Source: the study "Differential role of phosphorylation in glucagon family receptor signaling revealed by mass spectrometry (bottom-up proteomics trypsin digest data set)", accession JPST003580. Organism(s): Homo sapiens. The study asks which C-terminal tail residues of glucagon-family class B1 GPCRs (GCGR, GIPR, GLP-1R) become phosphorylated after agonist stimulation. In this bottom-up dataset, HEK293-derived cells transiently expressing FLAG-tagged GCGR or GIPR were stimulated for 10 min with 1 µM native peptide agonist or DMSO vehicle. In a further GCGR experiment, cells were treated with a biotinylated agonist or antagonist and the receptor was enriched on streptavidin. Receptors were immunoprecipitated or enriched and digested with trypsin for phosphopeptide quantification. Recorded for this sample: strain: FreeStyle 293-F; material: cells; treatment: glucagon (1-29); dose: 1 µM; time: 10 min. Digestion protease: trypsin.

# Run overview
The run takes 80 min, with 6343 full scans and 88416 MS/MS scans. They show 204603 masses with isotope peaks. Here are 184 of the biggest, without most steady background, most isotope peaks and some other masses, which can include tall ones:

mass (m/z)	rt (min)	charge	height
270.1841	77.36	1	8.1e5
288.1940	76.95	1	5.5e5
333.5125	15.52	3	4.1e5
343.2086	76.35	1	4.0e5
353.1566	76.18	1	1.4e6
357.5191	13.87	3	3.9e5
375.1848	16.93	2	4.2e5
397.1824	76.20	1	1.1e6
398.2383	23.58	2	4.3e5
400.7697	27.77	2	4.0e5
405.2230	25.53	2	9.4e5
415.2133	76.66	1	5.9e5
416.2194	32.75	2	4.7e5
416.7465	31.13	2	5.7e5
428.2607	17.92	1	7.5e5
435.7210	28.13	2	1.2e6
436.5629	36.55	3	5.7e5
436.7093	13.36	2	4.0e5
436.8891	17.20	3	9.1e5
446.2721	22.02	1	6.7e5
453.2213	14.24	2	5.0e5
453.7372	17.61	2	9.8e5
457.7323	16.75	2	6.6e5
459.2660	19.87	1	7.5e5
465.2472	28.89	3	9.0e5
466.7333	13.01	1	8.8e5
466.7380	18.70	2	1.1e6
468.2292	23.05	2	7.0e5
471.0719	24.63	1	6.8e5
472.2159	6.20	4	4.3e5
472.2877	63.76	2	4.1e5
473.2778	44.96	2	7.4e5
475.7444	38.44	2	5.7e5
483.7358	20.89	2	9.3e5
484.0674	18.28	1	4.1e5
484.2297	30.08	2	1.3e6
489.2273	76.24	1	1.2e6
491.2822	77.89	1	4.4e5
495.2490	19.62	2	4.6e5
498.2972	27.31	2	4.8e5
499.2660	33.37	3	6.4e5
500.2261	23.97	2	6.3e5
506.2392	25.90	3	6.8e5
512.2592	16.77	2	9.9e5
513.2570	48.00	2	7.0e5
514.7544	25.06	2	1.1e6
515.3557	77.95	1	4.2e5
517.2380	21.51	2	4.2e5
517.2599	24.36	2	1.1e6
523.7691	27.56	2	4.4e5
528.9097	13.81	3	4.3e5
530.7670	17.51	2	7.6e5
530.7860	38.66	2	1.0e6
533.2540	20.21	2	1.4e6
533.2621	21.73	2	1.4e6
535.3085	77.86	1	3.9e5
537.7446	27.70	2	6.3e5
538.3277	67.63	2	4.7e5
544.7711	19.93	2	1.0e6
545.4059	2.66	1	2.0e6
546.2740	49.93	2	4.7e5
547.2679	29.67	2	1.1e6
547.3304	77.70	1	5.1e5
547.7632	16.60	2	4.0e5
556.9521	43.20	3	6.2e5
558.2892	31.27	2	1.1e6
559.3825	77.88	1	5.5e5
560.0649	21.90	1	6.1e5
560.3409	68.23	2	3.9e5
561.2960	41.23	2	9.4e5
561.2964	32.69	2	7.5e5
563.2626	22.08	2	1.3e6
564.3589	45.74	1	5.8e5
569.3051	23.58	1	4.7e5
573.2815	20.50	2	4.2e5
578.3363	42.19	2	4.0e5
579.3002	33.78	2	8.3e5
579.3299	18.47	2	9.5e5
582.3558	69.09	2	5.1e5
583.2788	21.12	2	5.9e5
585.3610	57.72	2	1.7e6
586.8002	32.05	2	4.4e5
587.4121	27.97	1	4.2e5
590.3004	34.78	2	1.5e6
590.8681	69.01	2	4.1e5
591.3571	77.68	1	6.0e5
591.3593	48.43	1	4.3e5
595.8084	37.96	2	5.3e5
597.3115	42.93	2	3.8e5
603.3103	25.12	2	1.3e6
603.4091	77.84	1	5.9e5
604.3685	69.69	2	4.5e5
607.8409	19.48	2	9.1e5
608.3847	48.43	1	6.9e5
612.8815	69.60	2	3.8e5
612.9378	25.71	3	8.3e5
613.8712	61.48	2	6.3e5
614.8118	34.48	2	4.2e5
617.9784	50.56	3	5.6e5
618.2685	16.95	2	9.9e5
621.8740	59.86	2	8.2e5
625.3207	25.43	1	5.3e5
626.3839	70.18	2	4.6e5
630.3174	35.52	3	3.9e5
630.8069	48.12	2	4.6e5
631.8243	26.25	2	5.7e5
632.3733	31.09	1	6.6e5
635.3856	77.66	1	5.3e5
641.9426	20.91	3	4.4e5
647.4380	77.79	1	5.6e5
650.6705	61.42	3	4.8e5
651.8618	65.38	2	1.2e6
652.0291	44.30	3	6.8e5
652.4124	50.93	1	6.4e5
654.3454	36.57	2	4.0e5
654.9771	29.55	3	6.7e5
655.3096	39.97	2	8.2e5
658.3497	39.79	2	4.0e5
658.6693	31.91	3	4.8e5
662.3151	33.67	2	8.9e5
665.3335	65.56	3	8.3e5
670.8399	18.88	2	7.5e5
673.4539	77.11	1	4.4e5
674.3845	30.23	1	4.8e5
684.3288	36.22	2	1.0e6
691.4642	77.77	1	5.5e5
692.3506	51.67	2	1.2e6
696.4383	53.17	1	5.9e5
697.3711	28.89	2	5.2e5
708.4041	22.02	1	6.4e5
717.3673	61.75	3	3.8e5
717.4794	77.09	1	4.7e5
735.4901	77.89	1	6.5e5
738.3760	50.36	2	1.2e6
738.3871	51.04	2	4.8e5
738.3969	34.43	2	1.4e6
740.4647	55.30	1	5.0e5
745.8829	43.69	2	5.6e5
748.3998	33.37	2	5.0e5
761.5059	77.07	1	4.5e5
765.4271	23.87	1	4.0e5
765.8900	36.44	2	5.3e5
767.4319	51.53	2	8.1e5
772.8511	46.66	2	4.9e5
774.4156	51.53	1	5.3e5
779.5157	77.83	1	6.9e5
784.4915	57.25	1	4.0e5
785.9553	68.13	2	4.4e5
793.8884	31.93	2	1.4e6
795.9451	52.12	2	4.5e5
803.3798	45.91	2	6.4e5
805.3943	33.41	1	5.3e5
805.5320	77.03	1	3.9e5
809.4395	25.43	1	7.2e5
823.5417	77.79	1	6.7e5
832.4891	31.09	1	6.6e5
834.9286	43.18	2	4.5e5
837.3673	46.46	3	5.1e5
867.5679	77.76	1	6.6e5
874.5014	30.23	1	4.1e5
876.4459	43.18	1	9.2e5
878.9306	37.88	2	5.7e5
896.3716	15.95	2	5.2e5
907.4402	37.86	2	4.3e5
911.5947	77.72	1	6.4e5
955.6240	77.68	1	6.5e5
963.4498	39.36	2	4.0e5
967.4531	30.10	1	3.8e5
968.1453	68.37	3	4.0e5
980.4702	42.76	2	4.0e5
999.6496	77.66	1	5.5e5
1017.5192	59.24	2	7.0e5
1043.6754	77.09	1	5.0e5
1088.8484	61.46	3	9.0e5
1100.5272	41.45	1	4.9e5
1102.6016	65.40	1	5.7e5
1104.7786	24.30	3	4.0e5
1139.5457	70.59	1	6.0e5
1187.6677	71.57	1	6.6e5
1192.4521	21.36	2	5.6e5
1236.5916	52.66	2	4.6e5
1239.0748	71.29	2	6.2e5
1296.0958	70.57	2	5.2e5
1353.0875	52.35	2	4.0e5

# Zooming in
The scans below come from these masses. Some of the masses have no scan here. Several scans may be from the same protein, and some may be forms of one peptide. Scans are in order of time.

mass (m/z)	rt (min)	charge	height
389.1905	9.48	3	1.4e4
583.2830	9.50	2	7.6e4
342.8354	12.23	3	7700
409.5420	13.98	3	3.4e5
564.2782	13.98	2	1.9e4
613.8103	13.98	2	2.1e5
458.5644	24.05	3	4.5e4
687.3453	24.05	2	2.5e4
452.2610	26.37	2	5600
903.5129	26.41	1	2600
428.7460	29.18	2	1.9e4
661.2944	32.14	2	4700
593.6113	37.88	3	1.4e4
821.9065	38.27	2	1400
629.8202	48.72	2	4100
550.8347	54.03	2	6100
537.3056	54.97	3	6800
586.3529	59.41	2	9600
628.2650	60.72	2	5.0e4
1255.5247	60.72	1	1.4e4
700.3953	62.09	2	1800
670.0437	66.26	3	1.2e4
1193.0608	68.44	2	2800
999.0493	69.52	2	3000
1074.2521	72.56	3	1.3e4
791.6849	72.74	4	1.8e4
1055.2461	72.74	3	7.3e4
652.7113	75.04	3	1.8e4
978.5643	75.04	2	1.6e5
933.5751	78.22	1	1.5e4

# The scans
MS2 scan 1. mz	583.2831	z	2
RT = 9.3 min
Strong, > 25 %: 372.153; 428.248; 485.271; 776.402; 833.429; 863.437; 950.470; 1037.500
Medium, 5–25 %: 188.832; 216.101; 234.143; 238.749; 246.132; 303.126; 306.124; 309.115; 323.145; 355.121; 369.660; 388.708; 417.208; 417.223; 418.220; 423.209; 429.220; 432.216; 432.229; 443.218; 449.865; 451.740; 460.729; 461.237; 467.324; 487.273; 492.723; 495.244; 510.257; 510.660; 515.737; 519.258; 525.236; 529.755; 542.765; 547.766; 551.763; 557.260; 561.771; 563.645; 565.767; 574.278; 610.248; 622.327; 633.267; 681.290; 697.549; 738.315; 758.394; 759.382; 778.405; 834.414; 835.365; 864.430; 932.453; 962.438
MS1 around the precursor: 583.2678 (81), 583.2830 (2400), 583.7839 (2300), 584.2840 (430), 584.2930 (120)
Leading candidate: (cam)-ASSSPGHGPPSK
Reliability: good, 85%
Protein: Glucagon receptor (GCGR, P47871)
Peak labels: 234.143 [y2]; 428.248 [y4]; 485.271 [y5]; 622.327 [y6]; 776.402 [y8]; 388.708 [y8++]; 863.437 [y9]; 432.216 [y9++]; 950.470 [y10]; 1037.500 [y11]; 519.258 [y11++]; 216.101 [b2]; 303.126 [b3]; 681.290 [b7]; 738.315 [b8]; 369.660 [b8++]; 835.365 [b9]; 758.394 [y8-H2O]; 759.382 [y8-NH3]; 423.209 [y9-H2O++]; 932.453 [y10-H2O]; 510.257 [y11-H2O++]; 372.153 [b4-H2O]; 574.278 [precursor-H2O++]

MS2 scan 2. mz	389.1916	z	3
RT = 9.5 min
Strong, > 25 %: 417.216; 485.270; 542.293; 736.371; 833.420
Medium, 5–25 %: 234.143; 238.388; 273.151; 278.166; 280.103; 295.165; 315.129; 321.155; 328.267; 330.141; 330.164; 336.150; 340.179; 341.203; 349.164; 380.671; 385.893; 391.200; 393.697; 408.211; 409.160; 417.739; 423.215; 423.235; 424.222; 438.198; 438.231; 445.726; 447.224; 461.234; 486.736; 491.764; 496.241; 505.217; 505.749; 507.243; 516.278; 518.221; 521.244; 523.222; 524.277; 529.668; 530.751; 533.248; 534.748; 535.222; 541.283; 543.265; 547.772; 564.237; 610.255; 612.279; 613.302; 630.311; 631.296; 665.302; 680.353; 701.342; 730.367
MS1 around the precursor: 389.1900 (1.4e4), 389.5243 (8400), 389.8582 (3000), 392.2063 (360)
Leading candidate: unidentified

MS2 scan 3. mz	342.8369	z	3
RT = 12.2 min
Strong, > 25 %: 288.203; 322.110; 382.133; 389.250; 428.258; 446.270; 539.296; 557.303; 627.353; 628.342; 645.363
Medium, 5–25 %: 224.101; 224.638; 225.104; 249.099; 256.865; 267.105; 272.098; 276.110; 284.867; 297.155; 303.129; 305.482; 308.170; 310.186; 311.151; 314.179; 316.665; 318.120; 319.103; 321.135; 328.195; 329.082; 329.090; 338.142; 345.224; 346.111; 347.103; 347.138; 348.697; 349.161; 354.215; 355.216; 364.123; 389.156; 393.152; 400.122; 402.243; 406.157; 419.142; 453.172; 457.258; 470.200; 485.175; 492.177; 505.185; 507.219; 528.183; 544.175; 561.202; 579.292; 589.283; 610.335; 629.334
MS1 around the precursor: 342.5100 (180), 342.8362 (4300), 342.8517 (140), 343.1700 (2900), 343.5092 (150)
Leading candidate: DEHAQGTLR
Reliability: firm, 99%
Protein: Glucagon receptor (GCGR, P47871)
Peak labels: 288.203 [y2]; 389.250 [y3]; 446.270 [y4]; 645.363 [y6]; 382.133 [b3]; 453.172 [b4]; 428.258 [y4-H2O]; 557.303 [y5-NH3]; 627.353 [y6-H2O]; 628.342 [y6-NH3]; 314.179 [y6-H2O++]; 364.123 [b3-H2O]; 338.142 [int. EHA]

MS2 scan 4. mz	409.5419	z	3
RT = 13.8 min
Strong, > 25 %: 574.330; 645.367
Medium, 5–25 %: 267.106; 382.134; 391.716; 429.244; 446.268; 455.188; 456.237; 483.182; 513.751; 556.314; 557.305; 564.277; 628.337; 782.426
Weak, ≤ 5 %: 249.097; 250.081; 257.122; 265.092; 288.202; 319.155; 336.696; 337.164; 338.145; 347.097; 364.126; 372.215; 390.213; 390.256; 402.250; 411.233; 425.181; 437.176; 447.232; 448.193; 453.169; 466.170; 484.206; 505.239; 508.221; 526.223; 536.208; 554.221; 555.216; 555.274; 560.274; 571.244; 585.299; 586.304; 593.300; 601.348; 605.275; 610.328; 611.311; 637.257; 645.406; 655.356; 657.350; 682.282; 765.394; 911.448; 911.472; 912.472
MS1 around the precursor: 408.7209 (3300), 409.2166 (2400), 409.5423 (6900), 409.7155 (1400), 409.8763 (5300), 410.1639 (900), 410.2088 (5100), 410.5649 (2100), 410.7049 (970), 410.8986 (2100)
Compared with scan 3, the neutral mass is about 200.11 Da heavier. Recurring here: that scan's y2, y4 and y6.
Leading candidate: VTDEHAQGTLR
Reliability: firm, 99%
Protein: Glucagon receptor (GCGR, P47871)
Peak labels: 288.202 [y2]; 446.268 [y4]; 574.330 [y5]; 645.367 [y6]; 782.426 [y7]; 391.716 [y7++]; 911.472 [y8]; 456.237 [y8++]; 513.751 [y9++]; 564.277 [y10++]; 429.244 [y4-NH3]; 556.314 [y5-H2O]; 557.305 [y5-NH3]; 628.337 [y6-NH3]; 765.394 [y7-NH3]; 447.232 [y8-H2O++]; 505.239 [y9-NH3++]; 555.274 [y10-H2O++]; 249.097 [int. EH-H2O]; 257.122 [int. AQG]; 267.106 [int. EH]; 337.164 [int. HAQ]; 338.145 [int. EHA]; 364.126 [int. DEH-H2O]; 382.134 [int. DEH]; 453.169 [int. DEHA]; 483.182 [int. TDEH]

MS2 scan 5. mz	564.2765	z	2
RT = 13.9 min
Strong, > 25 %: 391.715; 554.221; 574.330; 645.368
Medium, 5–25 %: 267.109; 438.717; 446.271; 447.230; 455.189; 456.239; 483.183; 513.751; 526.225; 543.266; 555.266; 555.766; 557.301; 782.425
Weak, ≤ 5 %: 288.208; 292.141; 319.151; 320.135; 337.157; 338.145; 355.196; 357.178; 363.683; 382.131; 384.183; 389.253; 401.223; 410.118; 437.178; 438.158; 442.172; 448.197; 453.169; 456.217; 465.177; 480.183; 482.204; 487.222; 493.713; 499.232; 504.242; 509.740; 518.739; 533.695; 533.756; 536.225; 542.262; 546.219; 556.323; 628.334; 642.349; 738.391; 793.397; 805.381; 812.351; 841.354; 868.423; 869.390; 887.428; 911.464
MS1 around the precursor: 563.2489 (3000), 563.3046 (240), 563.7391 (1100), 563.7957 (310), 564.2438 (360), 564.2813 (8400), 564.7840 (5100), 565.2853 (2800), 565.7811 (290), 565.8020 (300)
Against scan 4, the neutral mass is about 99.07 Da lighter. The two peak together, so the shorter may have broken off the longer in the ion source. Recurring here: that scan's y4, y5, y6, y7, y7++, y8, y8++ and y9++.
Leading candidate: TDEHAQGTLR
Reliability: firm, 99%
Protein: Glucagon receptor (GCGR, P47871)
Peak labels: 389.253 [y3]; 446.271 [y4]; 574.330 [y5]; 645.368 [y6]; 782.425 [y7]; 391.715 [y7++]; 911.464 [y8]; 456.239 [y8++]; 513.751 [y9++]; 483.183 [b4]; 554.221 [b5]; 556.323 [y5-H2O]; 557.301 [y5-NH3]; 628.334 [y6-NH3]; 447.230 [y8-H2O++]; 465.177 [b4-H2O]; 455.189 [a4]; 526.225 [a5]; 555.266 [precursor-H2O++]; 555.766 [precursor-NH3++]; 267.109 [int. EH]; 320.135 [int. EHA-H2O]; 338.145 [int. EHA]; 453.169 [int. DEHA]

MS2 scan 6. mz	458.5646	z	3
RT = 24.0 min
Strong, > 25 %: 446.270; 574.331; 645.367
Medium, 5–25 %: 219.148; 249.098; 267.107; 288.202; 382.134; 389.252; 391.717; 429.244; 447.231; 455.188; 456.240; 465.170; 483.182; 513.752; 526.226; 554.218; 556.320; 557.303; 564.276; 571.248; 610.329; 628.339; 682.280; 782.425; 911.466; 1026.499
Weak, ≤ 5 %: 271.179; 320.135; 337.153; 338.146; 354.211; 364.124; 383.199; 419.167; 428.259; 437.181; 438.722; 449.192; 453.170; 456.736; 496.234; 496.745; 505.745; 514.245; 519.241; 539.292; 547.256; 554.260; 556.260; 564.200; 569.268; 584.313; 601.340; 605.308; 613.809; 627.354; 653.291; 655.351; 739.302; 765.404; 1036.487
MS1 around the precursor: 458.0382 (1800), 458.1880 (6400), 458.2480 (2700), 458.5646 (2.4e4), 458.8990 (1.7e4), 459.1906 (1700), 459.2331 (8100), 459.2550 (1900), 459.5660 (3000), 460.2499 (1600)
Relative to scan 4, the neutral mass is about 147.07 Da heavier. Shared peaks include scan 4's y5, y6, y7, y7++, y8, y8++, y9++ and y10++.
Leading candidate: FVTDEHAQGTLR
Reliability: firm, 99%
Protein: Glucagon receptor (GCGR, P47871)
Peak labels: 288.202 [y2]; 389.252 [y3]; 446.270 [y4]; 574.331 [y5]; 645.367 [y6]; 782.425 [y7]; 391.717 [y7++]; 911.466 [y8]; 456.240 [y8++]; 1026.499 [y9]; 513.752 [y9++]; 564.276 [y10++]; 613.809 [y11++]; 271.179 [y2-NH3]; 428.259 [y4-H2O]; 429.244 [y4-NH3]; 556.320 [y5-H2O]; 557.303 [y5-NH3]; 627.354 [y6-H2O]; 628.339 [y6-NH3]; 765.404 [y7-NH3]; 383.199 [y7-NH3++]; 447.231 [y8-H2O++]; 219.148 [a2]; 249.098 [int. EH-H2O]; 267.107 [int. EH]; 320.135 [int. EHA-H2O]; 338.146 [int. EHA]; 364.124 [int. DEH-H2O]; 382.134 [int. DEH]; 453.170 [int. DEHA]; 483.182 [int. TDEH]

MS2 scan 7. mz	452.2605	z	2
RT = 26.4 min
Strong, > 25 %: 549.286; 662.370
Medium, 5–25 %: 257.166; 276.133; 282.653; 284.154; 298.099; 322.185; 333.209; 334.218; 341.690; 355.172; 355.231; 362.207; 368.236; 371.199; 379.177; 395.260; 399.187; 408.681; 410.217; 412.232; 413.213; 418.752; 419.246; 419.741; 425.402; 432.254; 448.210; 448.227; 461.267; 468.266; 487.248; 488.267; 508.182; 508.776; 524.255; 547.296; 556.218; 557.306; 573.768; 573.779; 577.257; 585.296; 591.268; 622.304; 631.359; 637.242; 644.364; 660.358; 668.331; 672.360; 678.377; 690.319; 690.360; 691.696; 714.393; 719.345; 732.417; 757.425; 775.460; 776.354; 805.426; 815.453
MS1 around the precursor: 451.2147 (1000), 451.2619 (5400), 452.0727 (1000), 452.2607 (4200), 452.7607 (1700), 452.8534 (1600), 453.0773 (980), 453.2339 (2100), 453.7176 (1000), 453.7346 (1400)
Leading candidate: (cam)-AIITDSVK
Reliability: good, 85%
Protein: Importin-9 (IPO9, Q96P70)
Peak labels: 333.209 [y3]; 549.286 [y5]; 662.370 [y6]; 775.460 [y7]; 355.231 [b3]; 644.364 [y6-H2O]

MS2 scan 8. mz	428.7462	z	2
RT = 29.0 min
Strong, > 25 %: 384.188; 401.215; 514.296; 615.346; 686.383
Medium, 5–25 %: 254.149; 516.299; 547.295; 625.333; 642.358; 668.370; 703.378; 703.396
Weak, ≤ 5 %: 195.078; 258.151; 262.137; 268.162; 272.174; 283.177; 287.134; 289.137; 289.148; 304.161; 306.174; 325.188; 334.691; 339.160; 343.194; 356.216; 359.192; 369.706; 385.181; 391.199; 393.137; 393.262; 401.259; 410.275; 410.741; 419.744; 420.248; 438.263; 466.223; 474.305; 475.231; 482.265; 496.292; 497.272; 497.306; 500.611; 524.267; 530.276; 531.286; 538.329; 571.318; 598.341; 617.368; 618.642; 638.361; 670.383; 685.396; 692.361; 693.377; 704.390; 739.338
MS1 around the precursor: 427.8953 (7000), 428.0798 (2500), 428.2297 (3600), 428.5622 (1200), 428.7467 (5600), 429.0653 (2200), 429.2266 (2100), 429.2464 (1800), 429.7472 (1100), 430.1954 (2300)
Leading candidate: GLATLPER
Reliability: firm, 99%
Protein: Glucagon receptor (GCGR, P47871)
Peak labels: 304.161 [y2]; 401.215 [y3]; 514.296 [y4]; 615.346 [y5]; 686.383 [y6]; 343.194 [b4]; 287.134 [y2-NH3]; 384.188 [y3-NH3]; 496.292 [y4-H2O]; 497.272 [y4-NH3]; 668.370 [y6-H2O]; 334.691 [y6-H2O++]; 325.188 [b4-H2O]; 419.744 [precursor-H2O++]

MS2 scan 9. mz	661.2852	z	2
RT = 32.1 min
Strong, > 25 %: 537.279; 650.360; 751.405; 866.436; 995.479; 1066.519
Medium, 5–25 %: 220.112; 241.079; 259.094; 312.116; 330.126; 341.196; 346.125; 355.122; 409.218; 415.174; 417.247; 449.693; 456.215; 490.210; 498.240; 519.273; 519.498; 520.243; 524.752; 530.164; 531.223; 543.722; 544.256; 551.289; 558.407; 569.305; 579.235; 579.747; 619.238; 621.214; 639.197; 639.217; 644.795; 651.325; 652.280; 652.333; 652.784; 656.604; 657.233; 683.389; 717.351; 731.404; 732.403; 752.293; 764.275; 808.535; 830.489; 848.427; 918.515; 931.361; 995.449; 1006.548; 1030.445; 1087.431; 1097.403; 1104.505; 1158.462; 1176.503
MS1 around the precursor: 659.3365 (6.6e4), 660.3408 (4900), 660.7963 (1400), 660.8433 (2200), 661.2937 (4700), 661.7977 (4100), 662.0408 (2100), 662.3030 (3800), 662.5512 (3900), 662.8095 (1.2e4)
Leading candidate: QYVETHWC(cam)AQ
Reliability: tentative, 50%
Protein: Importin-9 (IPO9, Q96P70), if the peptide is right
Peak labels: 931.361 [y7]; 1030.445 [y8]; 520.243 [b4]; 1087.431 [b8-NH3]; 543.722 [b8-H2O++]; 1158.462 [b9-NH3]; 579.235 [b9-H2O++]; 579.747 [b9-NH3++]; 652.280 [precursor-H2O++]; 652.784 [precursor-NH3++]

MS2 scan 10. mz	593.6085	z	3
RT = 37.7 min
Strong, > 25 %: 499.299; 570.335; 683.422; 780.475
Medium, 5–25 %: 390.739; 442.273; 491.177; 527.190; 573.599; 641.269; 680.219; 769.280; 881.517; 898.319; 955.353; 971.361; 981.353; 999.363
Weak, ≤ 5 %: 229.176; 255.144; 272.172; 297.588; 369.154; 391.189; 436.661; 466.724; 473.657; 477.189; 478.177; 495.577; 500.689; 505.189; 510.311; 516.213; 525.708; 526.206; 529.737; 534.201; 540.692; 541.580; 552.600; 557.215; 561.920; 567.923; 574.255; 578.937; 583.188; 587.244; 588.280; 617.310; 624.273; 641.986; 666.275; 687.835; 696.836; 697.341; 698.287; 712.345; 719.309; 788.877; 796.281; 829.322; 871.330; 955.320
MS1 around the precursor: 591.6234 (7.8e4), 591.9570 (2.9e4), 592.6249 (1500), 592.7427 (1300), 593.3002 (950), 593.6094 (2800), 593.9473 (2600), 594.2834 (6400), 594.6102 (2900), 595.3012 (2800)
Leading candidate: GGGSQDSSAETPLAGGLPR + a sodium ion in place of a proton (+21.982 Da) (site open)
Reliability: tentative, 40%
Protein: Glucagon receptor (GCGR, P47871), if the peptide is right
Peak labels: 272.172 [y2]; 442.273 [y4]; 499.299 [y5]; 570.335 [y6]; 683.422 [y7]; 780.475 [y8]; 390.739 [y8++]; 881.517 [y9]; 696.836 [y14++]; 898.319 [b10]; 999.363 [b11]; 255.144 [y2-NH3]; 687.835 [y14-H2O++]; 369.154 [b5-H2O]; 981.353 [b11-H2O]; 971.361 [a11]; 697.341 [y14++ isotope]

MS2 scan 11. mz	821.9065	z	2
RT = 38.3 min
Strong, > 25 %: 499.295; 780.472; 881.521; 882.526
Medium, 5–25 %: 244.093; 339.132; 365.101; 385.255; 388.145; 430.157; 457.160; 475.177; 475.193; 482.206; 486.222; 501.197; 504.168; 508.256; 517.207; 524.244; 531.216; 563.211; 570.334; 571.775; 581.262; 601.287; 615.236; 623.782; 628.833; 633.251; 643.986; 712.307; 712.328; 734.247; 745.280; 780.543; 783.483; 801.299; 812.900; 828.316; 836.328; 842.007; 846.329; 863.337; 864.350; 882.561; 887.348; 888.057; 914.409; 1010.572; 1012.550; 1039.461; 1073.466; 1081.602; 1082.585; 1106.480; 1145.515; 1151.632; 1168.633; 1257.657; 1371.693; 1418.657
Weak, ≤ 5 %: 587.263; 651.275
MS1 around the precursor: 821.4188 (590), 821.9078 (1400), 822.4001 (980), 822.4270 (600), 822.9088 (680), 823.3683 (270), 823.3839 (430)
Leading candidate: GSQDSSAETPLAGGLPR
Reliability: firm, 99%
Protein: Glucagon receptor (GCGR, P47871)
Peak labels: 385.255 [y3]; 499.295 [y5]; 570.334 [y6]; 780.472 [y8]; 881.521 [y9]; 1010.572 [y10]; 1081.602 [y11]; 1168.633 [y12]; 388.145 [b4]; 475.177 [b5]; 633.251 [b7]; 863.337 [b9]; 1073.466 [b11]; 457.160 [b5-H2O]; 615.236 [b7-H2O]; 812.900 [precursor-H2O++]; 244.093 [int. QD]

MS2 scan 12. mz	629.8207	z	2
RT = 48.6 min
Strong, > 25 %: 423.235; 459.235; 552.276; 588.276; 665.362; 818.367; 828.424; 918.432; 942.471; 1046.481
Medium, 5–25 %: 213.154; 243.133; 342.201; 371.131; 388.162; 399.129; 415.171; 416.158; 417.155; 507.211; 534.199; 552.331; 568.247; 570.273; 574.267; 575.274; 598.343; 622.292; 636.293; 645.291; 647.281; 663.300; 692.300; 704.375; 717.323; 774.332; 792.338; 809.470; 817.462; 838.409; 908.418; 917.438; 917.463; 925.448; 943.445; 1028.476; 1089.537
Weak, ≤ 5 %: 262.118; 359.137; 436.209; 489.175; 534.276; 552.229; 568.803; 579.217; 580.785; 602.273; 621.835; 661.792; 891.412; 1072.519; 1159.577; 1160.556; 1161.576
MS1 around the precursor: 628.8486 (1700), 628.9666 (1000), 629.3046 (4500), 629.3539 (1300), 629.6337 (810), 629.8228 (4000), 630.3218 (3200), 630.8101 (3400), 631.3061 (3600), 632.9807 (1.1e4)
Leading candidate: VLEVTEEFGVH
Reliability: firm, 99%
Protein: Importin-9 (IPO9, Q96P70)
Peak labels: 459.235 [y4]; 588.276 [y5]; 717.323 [y6]; 818.367 [y7]; 917.438 [y8]; 1046.481 [y9]; 1159.577 [y10]; 342.201 [b3]; 570.273 [y5-H2O]; 1028.476 [y9-H2O]; 507.211 [int. TEEF]

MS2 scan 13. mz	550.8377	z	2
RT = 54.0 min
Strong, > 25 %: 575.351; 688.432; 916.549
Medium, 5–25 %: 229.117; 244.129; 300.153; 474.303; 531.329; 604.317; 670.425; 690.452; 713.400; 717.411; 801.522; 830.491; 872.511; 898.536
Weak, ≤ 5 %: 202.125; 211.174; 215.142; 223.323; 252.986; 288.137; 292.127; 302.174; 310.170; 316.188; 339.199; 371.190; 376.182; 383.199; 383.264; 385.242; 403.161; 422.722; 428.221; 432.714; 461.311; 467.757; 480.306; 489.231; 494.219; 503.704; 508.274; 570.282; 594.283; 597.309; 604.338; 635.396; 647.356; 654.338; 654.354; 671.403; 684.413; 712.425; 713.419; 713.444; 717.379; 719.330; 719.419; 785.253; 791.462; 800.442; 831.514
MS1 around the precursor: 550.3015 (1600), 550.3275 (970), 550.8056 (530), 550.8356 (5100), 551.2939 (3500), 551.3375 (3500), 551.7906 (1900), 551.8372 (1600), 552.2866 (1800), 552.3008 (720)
Leading candidate: AIDILTTVVR
Reliability: firm, 99%
Protein: Importin-9 (IPO9, Q96P70)
Peak labels: 474.303 [y4]; 575.351 [y5]; 688.432 [y6]; 801.522 [y7]; 916.549 [y8]; 300.153 [b3]; 670.425 [y6-H2O]; 671.403 [y6-NH3]; 898.536 [y8-H2O]; 229.117 [int. ID]; 316.188 [int. LTT]

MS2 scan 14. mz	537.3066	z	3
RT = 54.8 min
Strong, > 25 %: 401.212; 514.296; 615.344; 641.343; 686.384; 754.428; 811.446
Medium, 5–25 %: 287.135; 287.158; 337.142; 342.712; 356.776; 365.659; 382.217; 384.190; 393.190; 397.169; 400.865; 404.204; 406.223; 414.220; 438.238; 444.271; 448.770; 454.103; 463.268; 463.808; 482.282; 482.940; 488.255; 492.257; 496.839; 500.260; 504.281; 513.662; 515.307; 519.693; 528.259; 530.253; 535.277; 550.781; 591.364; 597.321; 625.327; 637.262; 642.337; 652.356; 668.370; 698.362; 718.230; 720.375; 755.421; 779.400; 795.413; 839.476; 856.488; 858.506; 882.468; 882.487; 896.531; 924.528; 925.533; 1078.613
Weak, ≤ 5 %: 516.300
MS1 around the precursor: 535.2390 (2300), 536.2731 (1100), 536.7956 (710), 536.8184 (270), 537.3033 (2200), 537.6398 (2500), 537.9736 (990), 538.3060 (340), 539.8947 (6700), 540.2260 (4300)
Relative to scan 8, this peptide measures about 753.42 Da heavier. Recurring here: that scan's y3, y4, y5 and y6.
Leading candidate: YLHNLLGLATLPER
Reliability: firm, 99%
Protein: Glucagon receptor (GCGR, P47871)
Peak labels: 401.212 [y3]; 514.296 [y4]; 615.344 [y5]; 686.384 [y6]; 856.488 [y8]; 414.220 [b3]; 528.259 [b4]; 641.343 [b5]; 754.428 [b6]; 811.446 [b7]; 406.223 [b7++]; 924.528 [b8]; 287.135 [y2-NH3]; 384.190 [y3-NH3]; 668.370 [y6-H2O]; 839.476 [y8-NH3]; 1078.613 [b10-H2O]; 500.260 [a4]; 896.531 [a8]

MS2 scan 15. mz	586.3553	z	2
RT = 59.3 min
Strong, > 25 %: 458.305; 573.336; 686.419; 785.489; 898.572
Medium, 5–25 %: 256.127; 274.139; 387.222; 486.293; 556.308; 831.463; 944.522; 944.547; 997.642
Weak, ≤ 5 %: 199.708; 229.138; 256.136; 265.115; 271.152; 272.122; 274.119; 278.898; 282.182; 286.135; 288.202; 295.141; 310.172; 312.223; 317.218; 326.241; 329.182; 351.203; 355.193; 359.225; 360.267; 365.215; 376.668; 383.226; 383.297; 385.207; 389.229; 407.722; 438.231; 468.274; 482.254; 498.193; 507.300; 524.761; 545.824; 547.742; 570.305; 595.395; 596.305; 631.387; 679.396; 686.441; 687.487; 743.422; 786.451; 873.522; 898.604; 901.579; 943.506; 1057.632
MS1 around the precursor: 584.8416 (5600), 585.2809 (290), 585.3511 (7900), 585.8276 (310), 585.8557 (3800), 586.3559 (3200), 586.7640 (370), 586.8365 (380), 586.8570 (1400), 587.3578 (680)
Leading candidate: SSVLVIDGLLR
Reliability: firm, 99%
Protein: Glucagon receptor (GCGR, P47871)
Peak labels: 288.202 [y2]; 458.305 [y4]; 573.336 [y5]; 686.419 [y6]; 785.489 [y7]; 898.572 [y8]; 997.642 [y9]; 274.139 [b3]; 387.222 [b4]; 486.293 [b5]; 556.308 [y5-NH3]; 256.127 [b3-H2O]; 385.207 [int. VIDG]

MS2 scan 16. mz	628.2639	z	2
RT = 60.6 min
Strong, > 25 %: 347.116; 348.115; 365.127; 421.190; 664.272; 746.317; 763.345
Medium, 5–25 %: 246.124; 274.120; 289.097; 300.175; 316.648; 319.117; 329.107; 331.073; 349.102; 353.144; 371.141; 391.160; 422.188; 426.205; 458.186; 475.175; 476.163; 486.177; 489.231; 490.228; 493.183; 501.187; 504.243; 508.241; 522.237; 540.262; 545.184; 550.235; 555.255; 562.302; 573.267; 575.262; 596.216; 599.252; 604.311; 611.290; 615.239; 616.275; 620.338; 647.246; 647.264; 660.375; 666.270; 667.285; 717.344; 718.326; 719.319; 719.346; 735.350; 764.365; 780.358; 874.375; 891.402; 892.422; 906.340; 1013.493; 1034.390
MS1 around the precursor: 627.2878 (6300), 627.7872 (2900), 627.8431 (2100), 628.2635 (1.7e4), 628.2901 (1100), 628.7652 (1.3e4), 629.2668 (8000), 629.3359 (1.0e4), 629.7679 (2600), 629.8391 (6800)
Leading candidate: C(cam)LFENVQC(cam)W
Reliability: firm, 99%
Protein: Glucagon receptor (GCGR, P47871)
Peak labels: 365.127 [y2]; 493.183 [y3]; 274.120 [b2]; 421.190 [b3]; 550.235 [b4]; 664.272 [b5]; 763.345 [b6]; 891.402 [b7]; 347.116 [y2-H2O]; 475.175 [y3-H2O]; 476.163 [y3-NH3]; 647.246 [b5-NH3]; 746.317 [b6-NH3]; 874.375 [b7-NH3]; 1034.390 [b8-NH3]; 246.124 [a2]; 522.237 [a4]; 735.350 [a6]; 289.097 [int. QC(cam)]; 391.160 [int. FEN]; 490.228 [int. FENV]; 504.243 [int. LFEN]

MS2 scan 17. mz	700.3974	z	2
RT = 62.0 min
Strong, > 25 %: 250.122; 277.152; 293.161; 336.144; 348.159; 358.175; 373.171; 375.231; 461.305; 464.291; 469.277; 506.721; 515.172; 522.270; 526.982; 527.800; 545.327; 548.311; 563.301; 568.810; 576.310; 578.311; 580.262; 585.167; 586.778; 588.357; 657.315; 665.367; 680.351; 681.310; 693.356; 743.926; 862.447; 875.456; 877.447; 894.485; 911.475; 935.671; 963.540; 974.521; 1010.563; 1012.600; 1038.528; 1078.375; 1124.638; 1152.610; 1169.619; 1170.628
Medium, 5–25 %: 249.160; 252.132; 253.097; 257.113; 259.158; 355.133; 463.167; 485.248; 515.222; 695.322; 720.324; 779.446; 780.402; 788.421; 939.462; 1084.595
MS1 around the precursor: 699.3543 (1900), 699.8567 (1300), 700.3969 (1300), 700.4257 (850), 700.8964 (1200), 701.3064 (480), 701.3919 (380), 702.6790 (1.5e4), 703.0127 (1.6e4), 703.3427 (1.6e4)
Leading candidate: YIIVVEHDLSVL
Reliability: tentative, 50%
Protein: ATP-binding cassette sub-family E member 1 (ABCE1, P61221), if the peptide is right
Peak labels: 911.475 [y8]; 1010.563 [y9]; 277.152 [b2]; 485.248 [b8++]; 1169.619 [b10]; 665.367 [y6-H2O]; 576.310 [b10-H2O++]; 249.160 [a2]; 1170.628 [b10 isotope]

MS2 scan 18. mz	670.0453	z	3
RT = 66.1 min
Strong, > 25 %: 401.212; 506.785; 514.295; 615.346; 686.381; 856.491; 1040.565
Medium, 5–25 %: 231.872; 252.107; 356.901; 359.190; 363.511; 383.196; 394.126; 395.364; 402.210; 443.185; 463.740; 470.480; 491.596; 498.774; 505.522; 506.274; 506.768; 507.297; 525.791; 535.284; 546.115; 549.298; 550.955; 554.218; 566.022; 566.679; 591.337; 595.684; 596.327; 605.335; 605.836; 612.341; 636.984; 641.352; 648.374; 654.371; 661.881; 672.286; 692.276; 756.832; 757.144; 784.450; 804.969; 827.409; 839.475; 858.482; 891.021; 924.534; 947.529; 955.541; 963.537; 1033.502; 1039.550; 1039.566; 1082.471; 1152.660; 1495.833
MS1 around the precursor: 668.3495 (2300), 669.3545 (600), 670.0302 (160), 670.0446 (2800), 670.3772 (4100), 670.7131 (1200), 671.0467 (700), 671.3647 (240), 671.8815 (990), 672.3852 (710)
Compared with scan 14, the neutral mass is about 398.22 Da heavier. Recurring here: scan 14's y3, y4, y5, y6 and y8. Moved by the same mass, divided by the ion's charge: scan 14's b5 to 1039.550 (b9 here), b6 to 1152.660 (b10 here), b7++ to 605.335 (b11++ here).
Leading candidate: VEGLYLHNLLGLATLPER
Reliability: good, 90%
Protein: Glucagon receptor (GCGR, P47871)
Peak labels: 401.212 [y3]; 514.295 [y4]; 615.346 [y5]; 686.381 [y6]; 856.491 [y8]; 463.740 [b8++]; 1039.550 [b9]; 1152.660 [b10]; 605.335 [b11++]; 661.881 [b12++]; 839.475 [y8-NH3]; 596.327 [b11-H2O++]; 605.836 [b11++ isotope]

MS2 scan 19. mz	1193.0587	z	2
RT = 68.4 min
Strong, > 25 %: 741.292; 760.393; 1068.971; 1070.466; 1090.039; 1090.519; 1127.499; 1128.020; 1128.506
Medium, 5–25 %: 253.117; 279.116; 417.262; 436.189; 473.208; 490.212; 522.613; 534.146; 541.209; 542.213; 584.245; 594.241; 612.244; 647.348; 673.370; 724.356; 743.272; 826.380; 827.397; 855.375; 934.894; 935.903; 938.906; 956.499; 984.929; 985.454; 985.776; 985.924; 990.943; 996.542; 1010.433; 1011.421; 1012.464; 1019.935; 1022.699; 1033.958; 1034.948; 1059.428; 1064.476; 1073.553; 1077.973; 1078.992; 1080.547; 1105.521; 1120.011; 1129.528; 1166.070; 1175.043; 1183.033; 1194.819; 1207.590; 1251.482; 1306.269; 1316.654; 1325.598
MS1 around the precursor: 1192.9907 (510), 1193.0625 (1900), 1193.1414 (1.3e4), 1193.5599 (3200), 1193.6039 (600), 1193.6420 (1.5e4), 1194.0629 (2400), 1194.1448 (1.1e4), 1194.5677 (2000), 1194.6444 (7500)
Leading candidate: MFFDAELSQMQTHVSDTSVVL
Reliability: good, 85%
Protein: Keratin, type II cytoskeletal 5 (KRT5, P13647) (or a close relative), a common contaminant
Peak labels: 417.262 [y4]; 956.499 [y9]; 1316.654 [y12]; 279.116 [b2]; 541.209 [b4]; 612.244 [b5]; 741.292 [b6]; 984.929 [b17++]; 1077.973 [b19++]; 1127.499 [b20++]; 594.241 [b5-H2O]; 1019.935 [b18-NH3++]; 1068.971 [b19-H2O++]

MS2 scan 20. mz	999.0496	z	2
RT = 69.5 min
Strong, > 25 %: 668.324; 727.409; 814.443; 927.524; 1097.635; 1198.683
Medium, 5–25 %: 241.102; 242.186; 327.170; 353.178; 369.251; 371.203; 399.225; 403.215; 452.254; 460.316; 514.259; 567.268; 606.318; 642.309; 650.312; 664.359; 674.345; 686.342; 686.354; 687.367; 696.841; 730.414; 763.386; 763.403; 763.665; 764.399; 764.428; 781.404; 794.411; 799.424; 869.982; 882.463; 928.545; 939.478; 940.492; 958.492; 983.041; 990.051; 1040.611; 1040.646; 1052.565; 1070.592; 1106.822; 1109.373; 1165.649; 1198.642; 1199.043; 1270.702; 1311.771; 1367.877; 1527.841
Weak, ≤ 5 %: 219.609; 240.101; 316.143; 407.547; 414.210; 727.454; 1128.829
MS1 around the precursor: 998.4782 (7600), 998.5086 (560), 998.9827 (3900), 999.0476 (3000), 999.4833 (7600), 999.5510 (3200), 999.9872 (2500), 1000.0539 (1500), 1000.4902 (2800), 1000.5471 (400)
Leading candidate: unknown

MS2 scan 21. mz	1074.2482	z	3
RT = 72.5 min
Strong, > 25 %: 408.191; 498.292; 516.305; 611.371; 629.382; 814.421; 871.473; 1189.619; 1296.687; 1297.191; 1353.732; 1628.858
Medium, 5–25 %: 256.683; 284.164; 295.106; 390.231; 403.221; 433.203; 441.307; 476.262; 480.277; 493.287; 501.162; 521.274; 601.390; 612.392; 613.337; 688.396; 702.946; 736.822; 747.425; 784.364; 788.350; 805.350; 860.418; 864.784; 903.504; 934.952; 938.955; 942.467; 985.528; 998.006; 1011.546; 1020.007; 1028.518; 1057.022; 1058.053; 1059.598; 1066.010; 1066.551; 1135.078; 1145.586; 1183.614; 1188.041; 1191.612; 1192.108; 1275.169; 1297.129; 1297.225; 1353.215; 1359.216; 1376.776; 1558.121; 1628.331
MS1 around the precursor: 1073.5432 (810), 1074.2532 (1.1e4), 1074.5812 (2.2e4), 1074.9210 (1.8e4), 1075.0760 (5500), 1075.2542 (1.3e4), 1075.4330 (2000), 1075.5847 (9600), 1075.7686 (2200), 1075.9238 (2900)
Leading candidate: STLTLIPLLGVH(cam)EVVFAFVTDEHAQGTLR
Reliability: speculative, 15%
Close rivals: STLTLIPLLGVHEVVFAFVTDEH(cam)AQGTLR - speculative, 15%
Protein: Glucagon receptor (GCGR, P47871), if the peptide is right
Peak labels (best match): 1057.022 [y18++]; 1135.078 [y20++]; 1191.612 [y21++]; 1296.687 [y23++]; 1353.215 [y24++]; 403.221 [b4]; 516.305 [b5]; 629.382 [b6]; 284.164 [b3-H2O]; 498.292 [b5-H2O]; 611.371 [b6-H2O]; 601.390 [a6]; 441.307 [int. LTLI]; 1192.108 [y21++ isotope]; 1297.191 [y23++ isotope]

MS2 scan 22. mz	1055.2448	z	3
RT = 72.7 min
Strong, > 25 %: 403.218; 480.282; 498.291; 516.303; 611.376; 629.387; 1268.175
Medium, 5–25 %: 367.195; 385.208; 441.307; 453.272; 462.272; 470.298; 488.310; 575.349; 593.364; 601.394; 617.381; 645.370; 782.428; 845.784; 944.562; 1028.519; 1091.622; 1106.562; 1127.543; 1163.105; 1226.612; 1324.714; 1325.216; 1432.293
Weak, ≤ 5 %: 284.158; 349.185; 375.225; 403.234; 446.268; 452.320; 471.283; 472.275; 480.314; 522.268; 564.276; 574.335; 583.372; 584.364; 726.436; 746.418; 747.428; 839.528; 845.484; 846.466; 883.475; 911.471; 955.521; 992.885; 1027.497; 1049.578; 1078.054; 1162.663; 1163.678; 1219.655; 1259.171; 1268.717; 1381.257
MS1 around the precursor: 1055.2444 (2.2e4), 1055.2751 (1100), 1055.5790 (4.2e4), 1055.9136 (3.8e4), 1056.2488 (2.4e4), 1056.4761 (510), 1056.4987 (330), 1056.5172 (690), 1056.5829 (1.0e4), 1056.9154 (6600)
Relative to scan 6, the neutral mass is about 1790.04 Da heavier. The peaks in common include that scan's y4, y5, y6, y7, y8 and y10++.
Leading candidate: STLTLIPLLGVHEVVFAFVTDEHAQGTLR
Reliability: firm, 99%
Protein: Glucagon receptor (GCGR, P47871)
Peak labels: 446.268 [y4]; 574.335 [y5]; 645.370 [y6]; 782.428 [y7]; 911.471 [y8]; 1127.543 [y10]; 564.276 [y10++]; 1226.612 [y11]; 1028.519 [y18++]; 1078.054 [y19++]; 1106.562 [y20++]; 1163.105 [y21++]; 1219.655 [y22++]; 1268.175 [y23++]; 1324.714 [y24++]; 1381.257 [y25++]; 403.218 [b4]; 516.303 [b5]; 629.387 [b6]; 726.436 [b7]; 839.528 [b8]; 1259.171 [y23-H2O++]; 284.158 [b3-H2O]; 385.208 [b4-H2O]; 498.291 [b5-H2O]; 611.376 [b6-H2O]; 375.225 [a4]; 488.310 [a5]; 601.394 [a6]; 1049.578 [precursor-NH3+++]; 441.307 [int. LTLI]; 617.381 [int. PLLGVH]; 1325.216 [y24++ isotope]

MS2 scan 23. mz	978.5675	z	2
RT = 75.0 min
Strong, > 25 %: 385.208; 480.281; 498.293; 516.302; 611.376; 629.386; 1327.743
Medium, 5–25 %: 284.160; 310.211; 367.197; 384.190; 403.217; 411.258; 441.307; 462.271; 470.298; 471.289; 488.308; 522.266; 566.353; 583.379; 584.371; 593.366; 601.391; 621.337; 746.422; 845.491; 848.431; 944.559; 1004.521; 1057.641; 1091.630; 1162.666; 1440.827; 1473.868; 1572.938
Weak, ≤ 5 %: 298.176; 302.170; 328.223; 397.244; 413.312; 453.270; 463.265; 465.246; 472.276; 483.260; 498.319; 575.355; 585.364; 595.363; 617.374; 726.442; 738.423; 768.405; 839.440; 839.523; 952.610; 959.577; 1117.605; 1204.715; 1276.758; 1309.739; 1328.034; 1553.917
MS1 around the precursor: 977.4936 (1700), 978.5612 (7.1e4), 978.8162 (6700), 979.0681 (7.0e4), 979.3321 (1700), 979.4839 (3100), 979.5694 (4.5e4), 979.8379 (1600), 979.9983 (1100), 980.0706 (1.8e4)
Against scan 22, this peptide measures about 1207.59 Da lighter. Shared peaks include that scan's b4, b5, b6, b7 and b8.
Leading candidate: STLTLIPLLGVHEVVFAF
Reliability: firm, 99%
Protein: Glucagon receptor (GCGR, P47871)
Peak labels: 384.190 [y3]; 483.260 [y4]; 848.431 [y7]; 1004.521 [y9]; 1117.605 [y10]; 1327.743 [y12]; 1440.827 [y13]; 1553.917 [y14]; 302.170 [b3]; 403.217 [b4]; 516.302 [b5]; 629.386 [b6]; 726.442 [b7]; 839.523 [b8]; 952.610 [b9]; 1473.868 [b14]; 1572.938 [b15]; 1309.739 [y12-H2O]; 284.160 [b3-H2O]; 385.208 [b4-H2O]; 498.293 [b5-H2O]; 611.376 [b6-H2O]; 488.308 [a5]; 601.391 [a6]; 310.211 [int. LTL-H2O]; 328.223 [int. LTL]; 441.307 [int. LTLI]; 465.246 [int. VHEV]; 617.374 [int. PLLGVH]

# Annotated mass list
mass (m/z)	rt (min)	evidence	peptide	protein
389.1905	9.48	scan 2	unknown	-
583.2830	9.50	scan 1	(cam)-ASSSPGHGPPSK	GCGR
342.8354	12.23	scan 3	DEHAQGTLR	GCGR
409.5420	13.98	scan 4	VTDEHAQGTLR	GCGR
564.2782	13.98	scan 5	TDEHAQGTLR	GCGR
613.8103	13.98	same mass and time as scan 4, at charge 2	VTDEHAQGTLR	GCGR
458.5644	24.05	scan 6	FVTDEHAQGTLR	GCGR
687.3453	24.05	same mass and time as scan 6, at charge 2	FVTDEHAQGTLR	GCGR
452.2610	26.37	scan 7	(cam)-AIITDSVK	IPO9
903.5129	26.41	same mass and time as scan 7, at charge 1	(cam)-AIITDSVK	IPO9
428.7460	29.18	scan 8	GLATLPER	GCGR
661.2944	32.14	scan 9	QYVETHWC(cam)AQ (only a guess)	IPO9, if the peptide is right
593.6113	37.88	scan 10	GGGSQDSSAETPLAGGLPR, carrying a sodium ion in place of a proton (+21.982 Da) at an undetermined site (only a guess)	GCGR, if the peptide is right
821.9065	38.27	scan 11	GSQDSSAETPLAGGLPR	GCGR
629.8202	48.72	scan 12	VLEVTEEFGVH	IPO9
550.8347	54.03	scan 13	AIDILTTVVR	IPO9
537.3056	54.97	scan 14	YLHNLLGLATLPER	GCGR
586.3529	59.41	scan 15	SSVLVIDGLLR	GCGR
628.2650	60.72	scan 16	C(cam)LFENVQC(cam)W	GCGR
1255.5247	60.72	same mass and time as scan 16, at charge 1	C(cam)LFENVQC(cam)W	GCGR
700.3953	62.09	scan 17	YIIVVEHDLSVL (uncertain)	ABCE1, if the peptide is right
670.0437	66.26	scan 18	VEGLYLHNLLGLATLPER	GCGR
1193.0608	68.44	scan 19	MFFDAELSQMQTHVSDTSVVL	KRT5 (or a close relative), a contaminant
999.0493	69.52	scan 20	unknown	-
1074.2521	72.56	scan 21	STLTLIPLLGVH(cam)EVVFAFVTDEHAQGTLR (only a guess)	GCGR, if the peptide is right
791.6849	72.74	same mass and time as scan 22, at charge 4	STLTLIPLLGVHEVVFAFVTDEHAQGTLR	GCGR
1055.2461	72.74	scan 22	STLTLIPLLGVHEVVFAFVTDEHAQGTLR	GCGR
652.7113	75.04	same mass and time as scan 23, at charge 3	STLTLIPLLGVHEVVFAF	GCGR
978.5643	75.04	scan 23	STLTLIPLLGVHEVVFAF	GCGR
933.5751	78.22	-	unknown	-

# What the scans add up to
- Scans 1, 3, 4, 5, 6, 8, 11, 14, 15, 16, 18, 22 and 23: 13 peptides of Glucagon receptor (GCGR, P47871). These scans cover residues 189-199, 244-261, 287-295, 350-378, 435-446 and 455-471 of its 477 residues. Scans 10 and 21 may belong here too.
- Scans 7, 12 and 13: 3 peptides of Importin-9 (IPO9, Q96P70). These scans cover residues 49-59, 459-466 and 670-679 of its 1041 residues. Scan 9 may belong here too.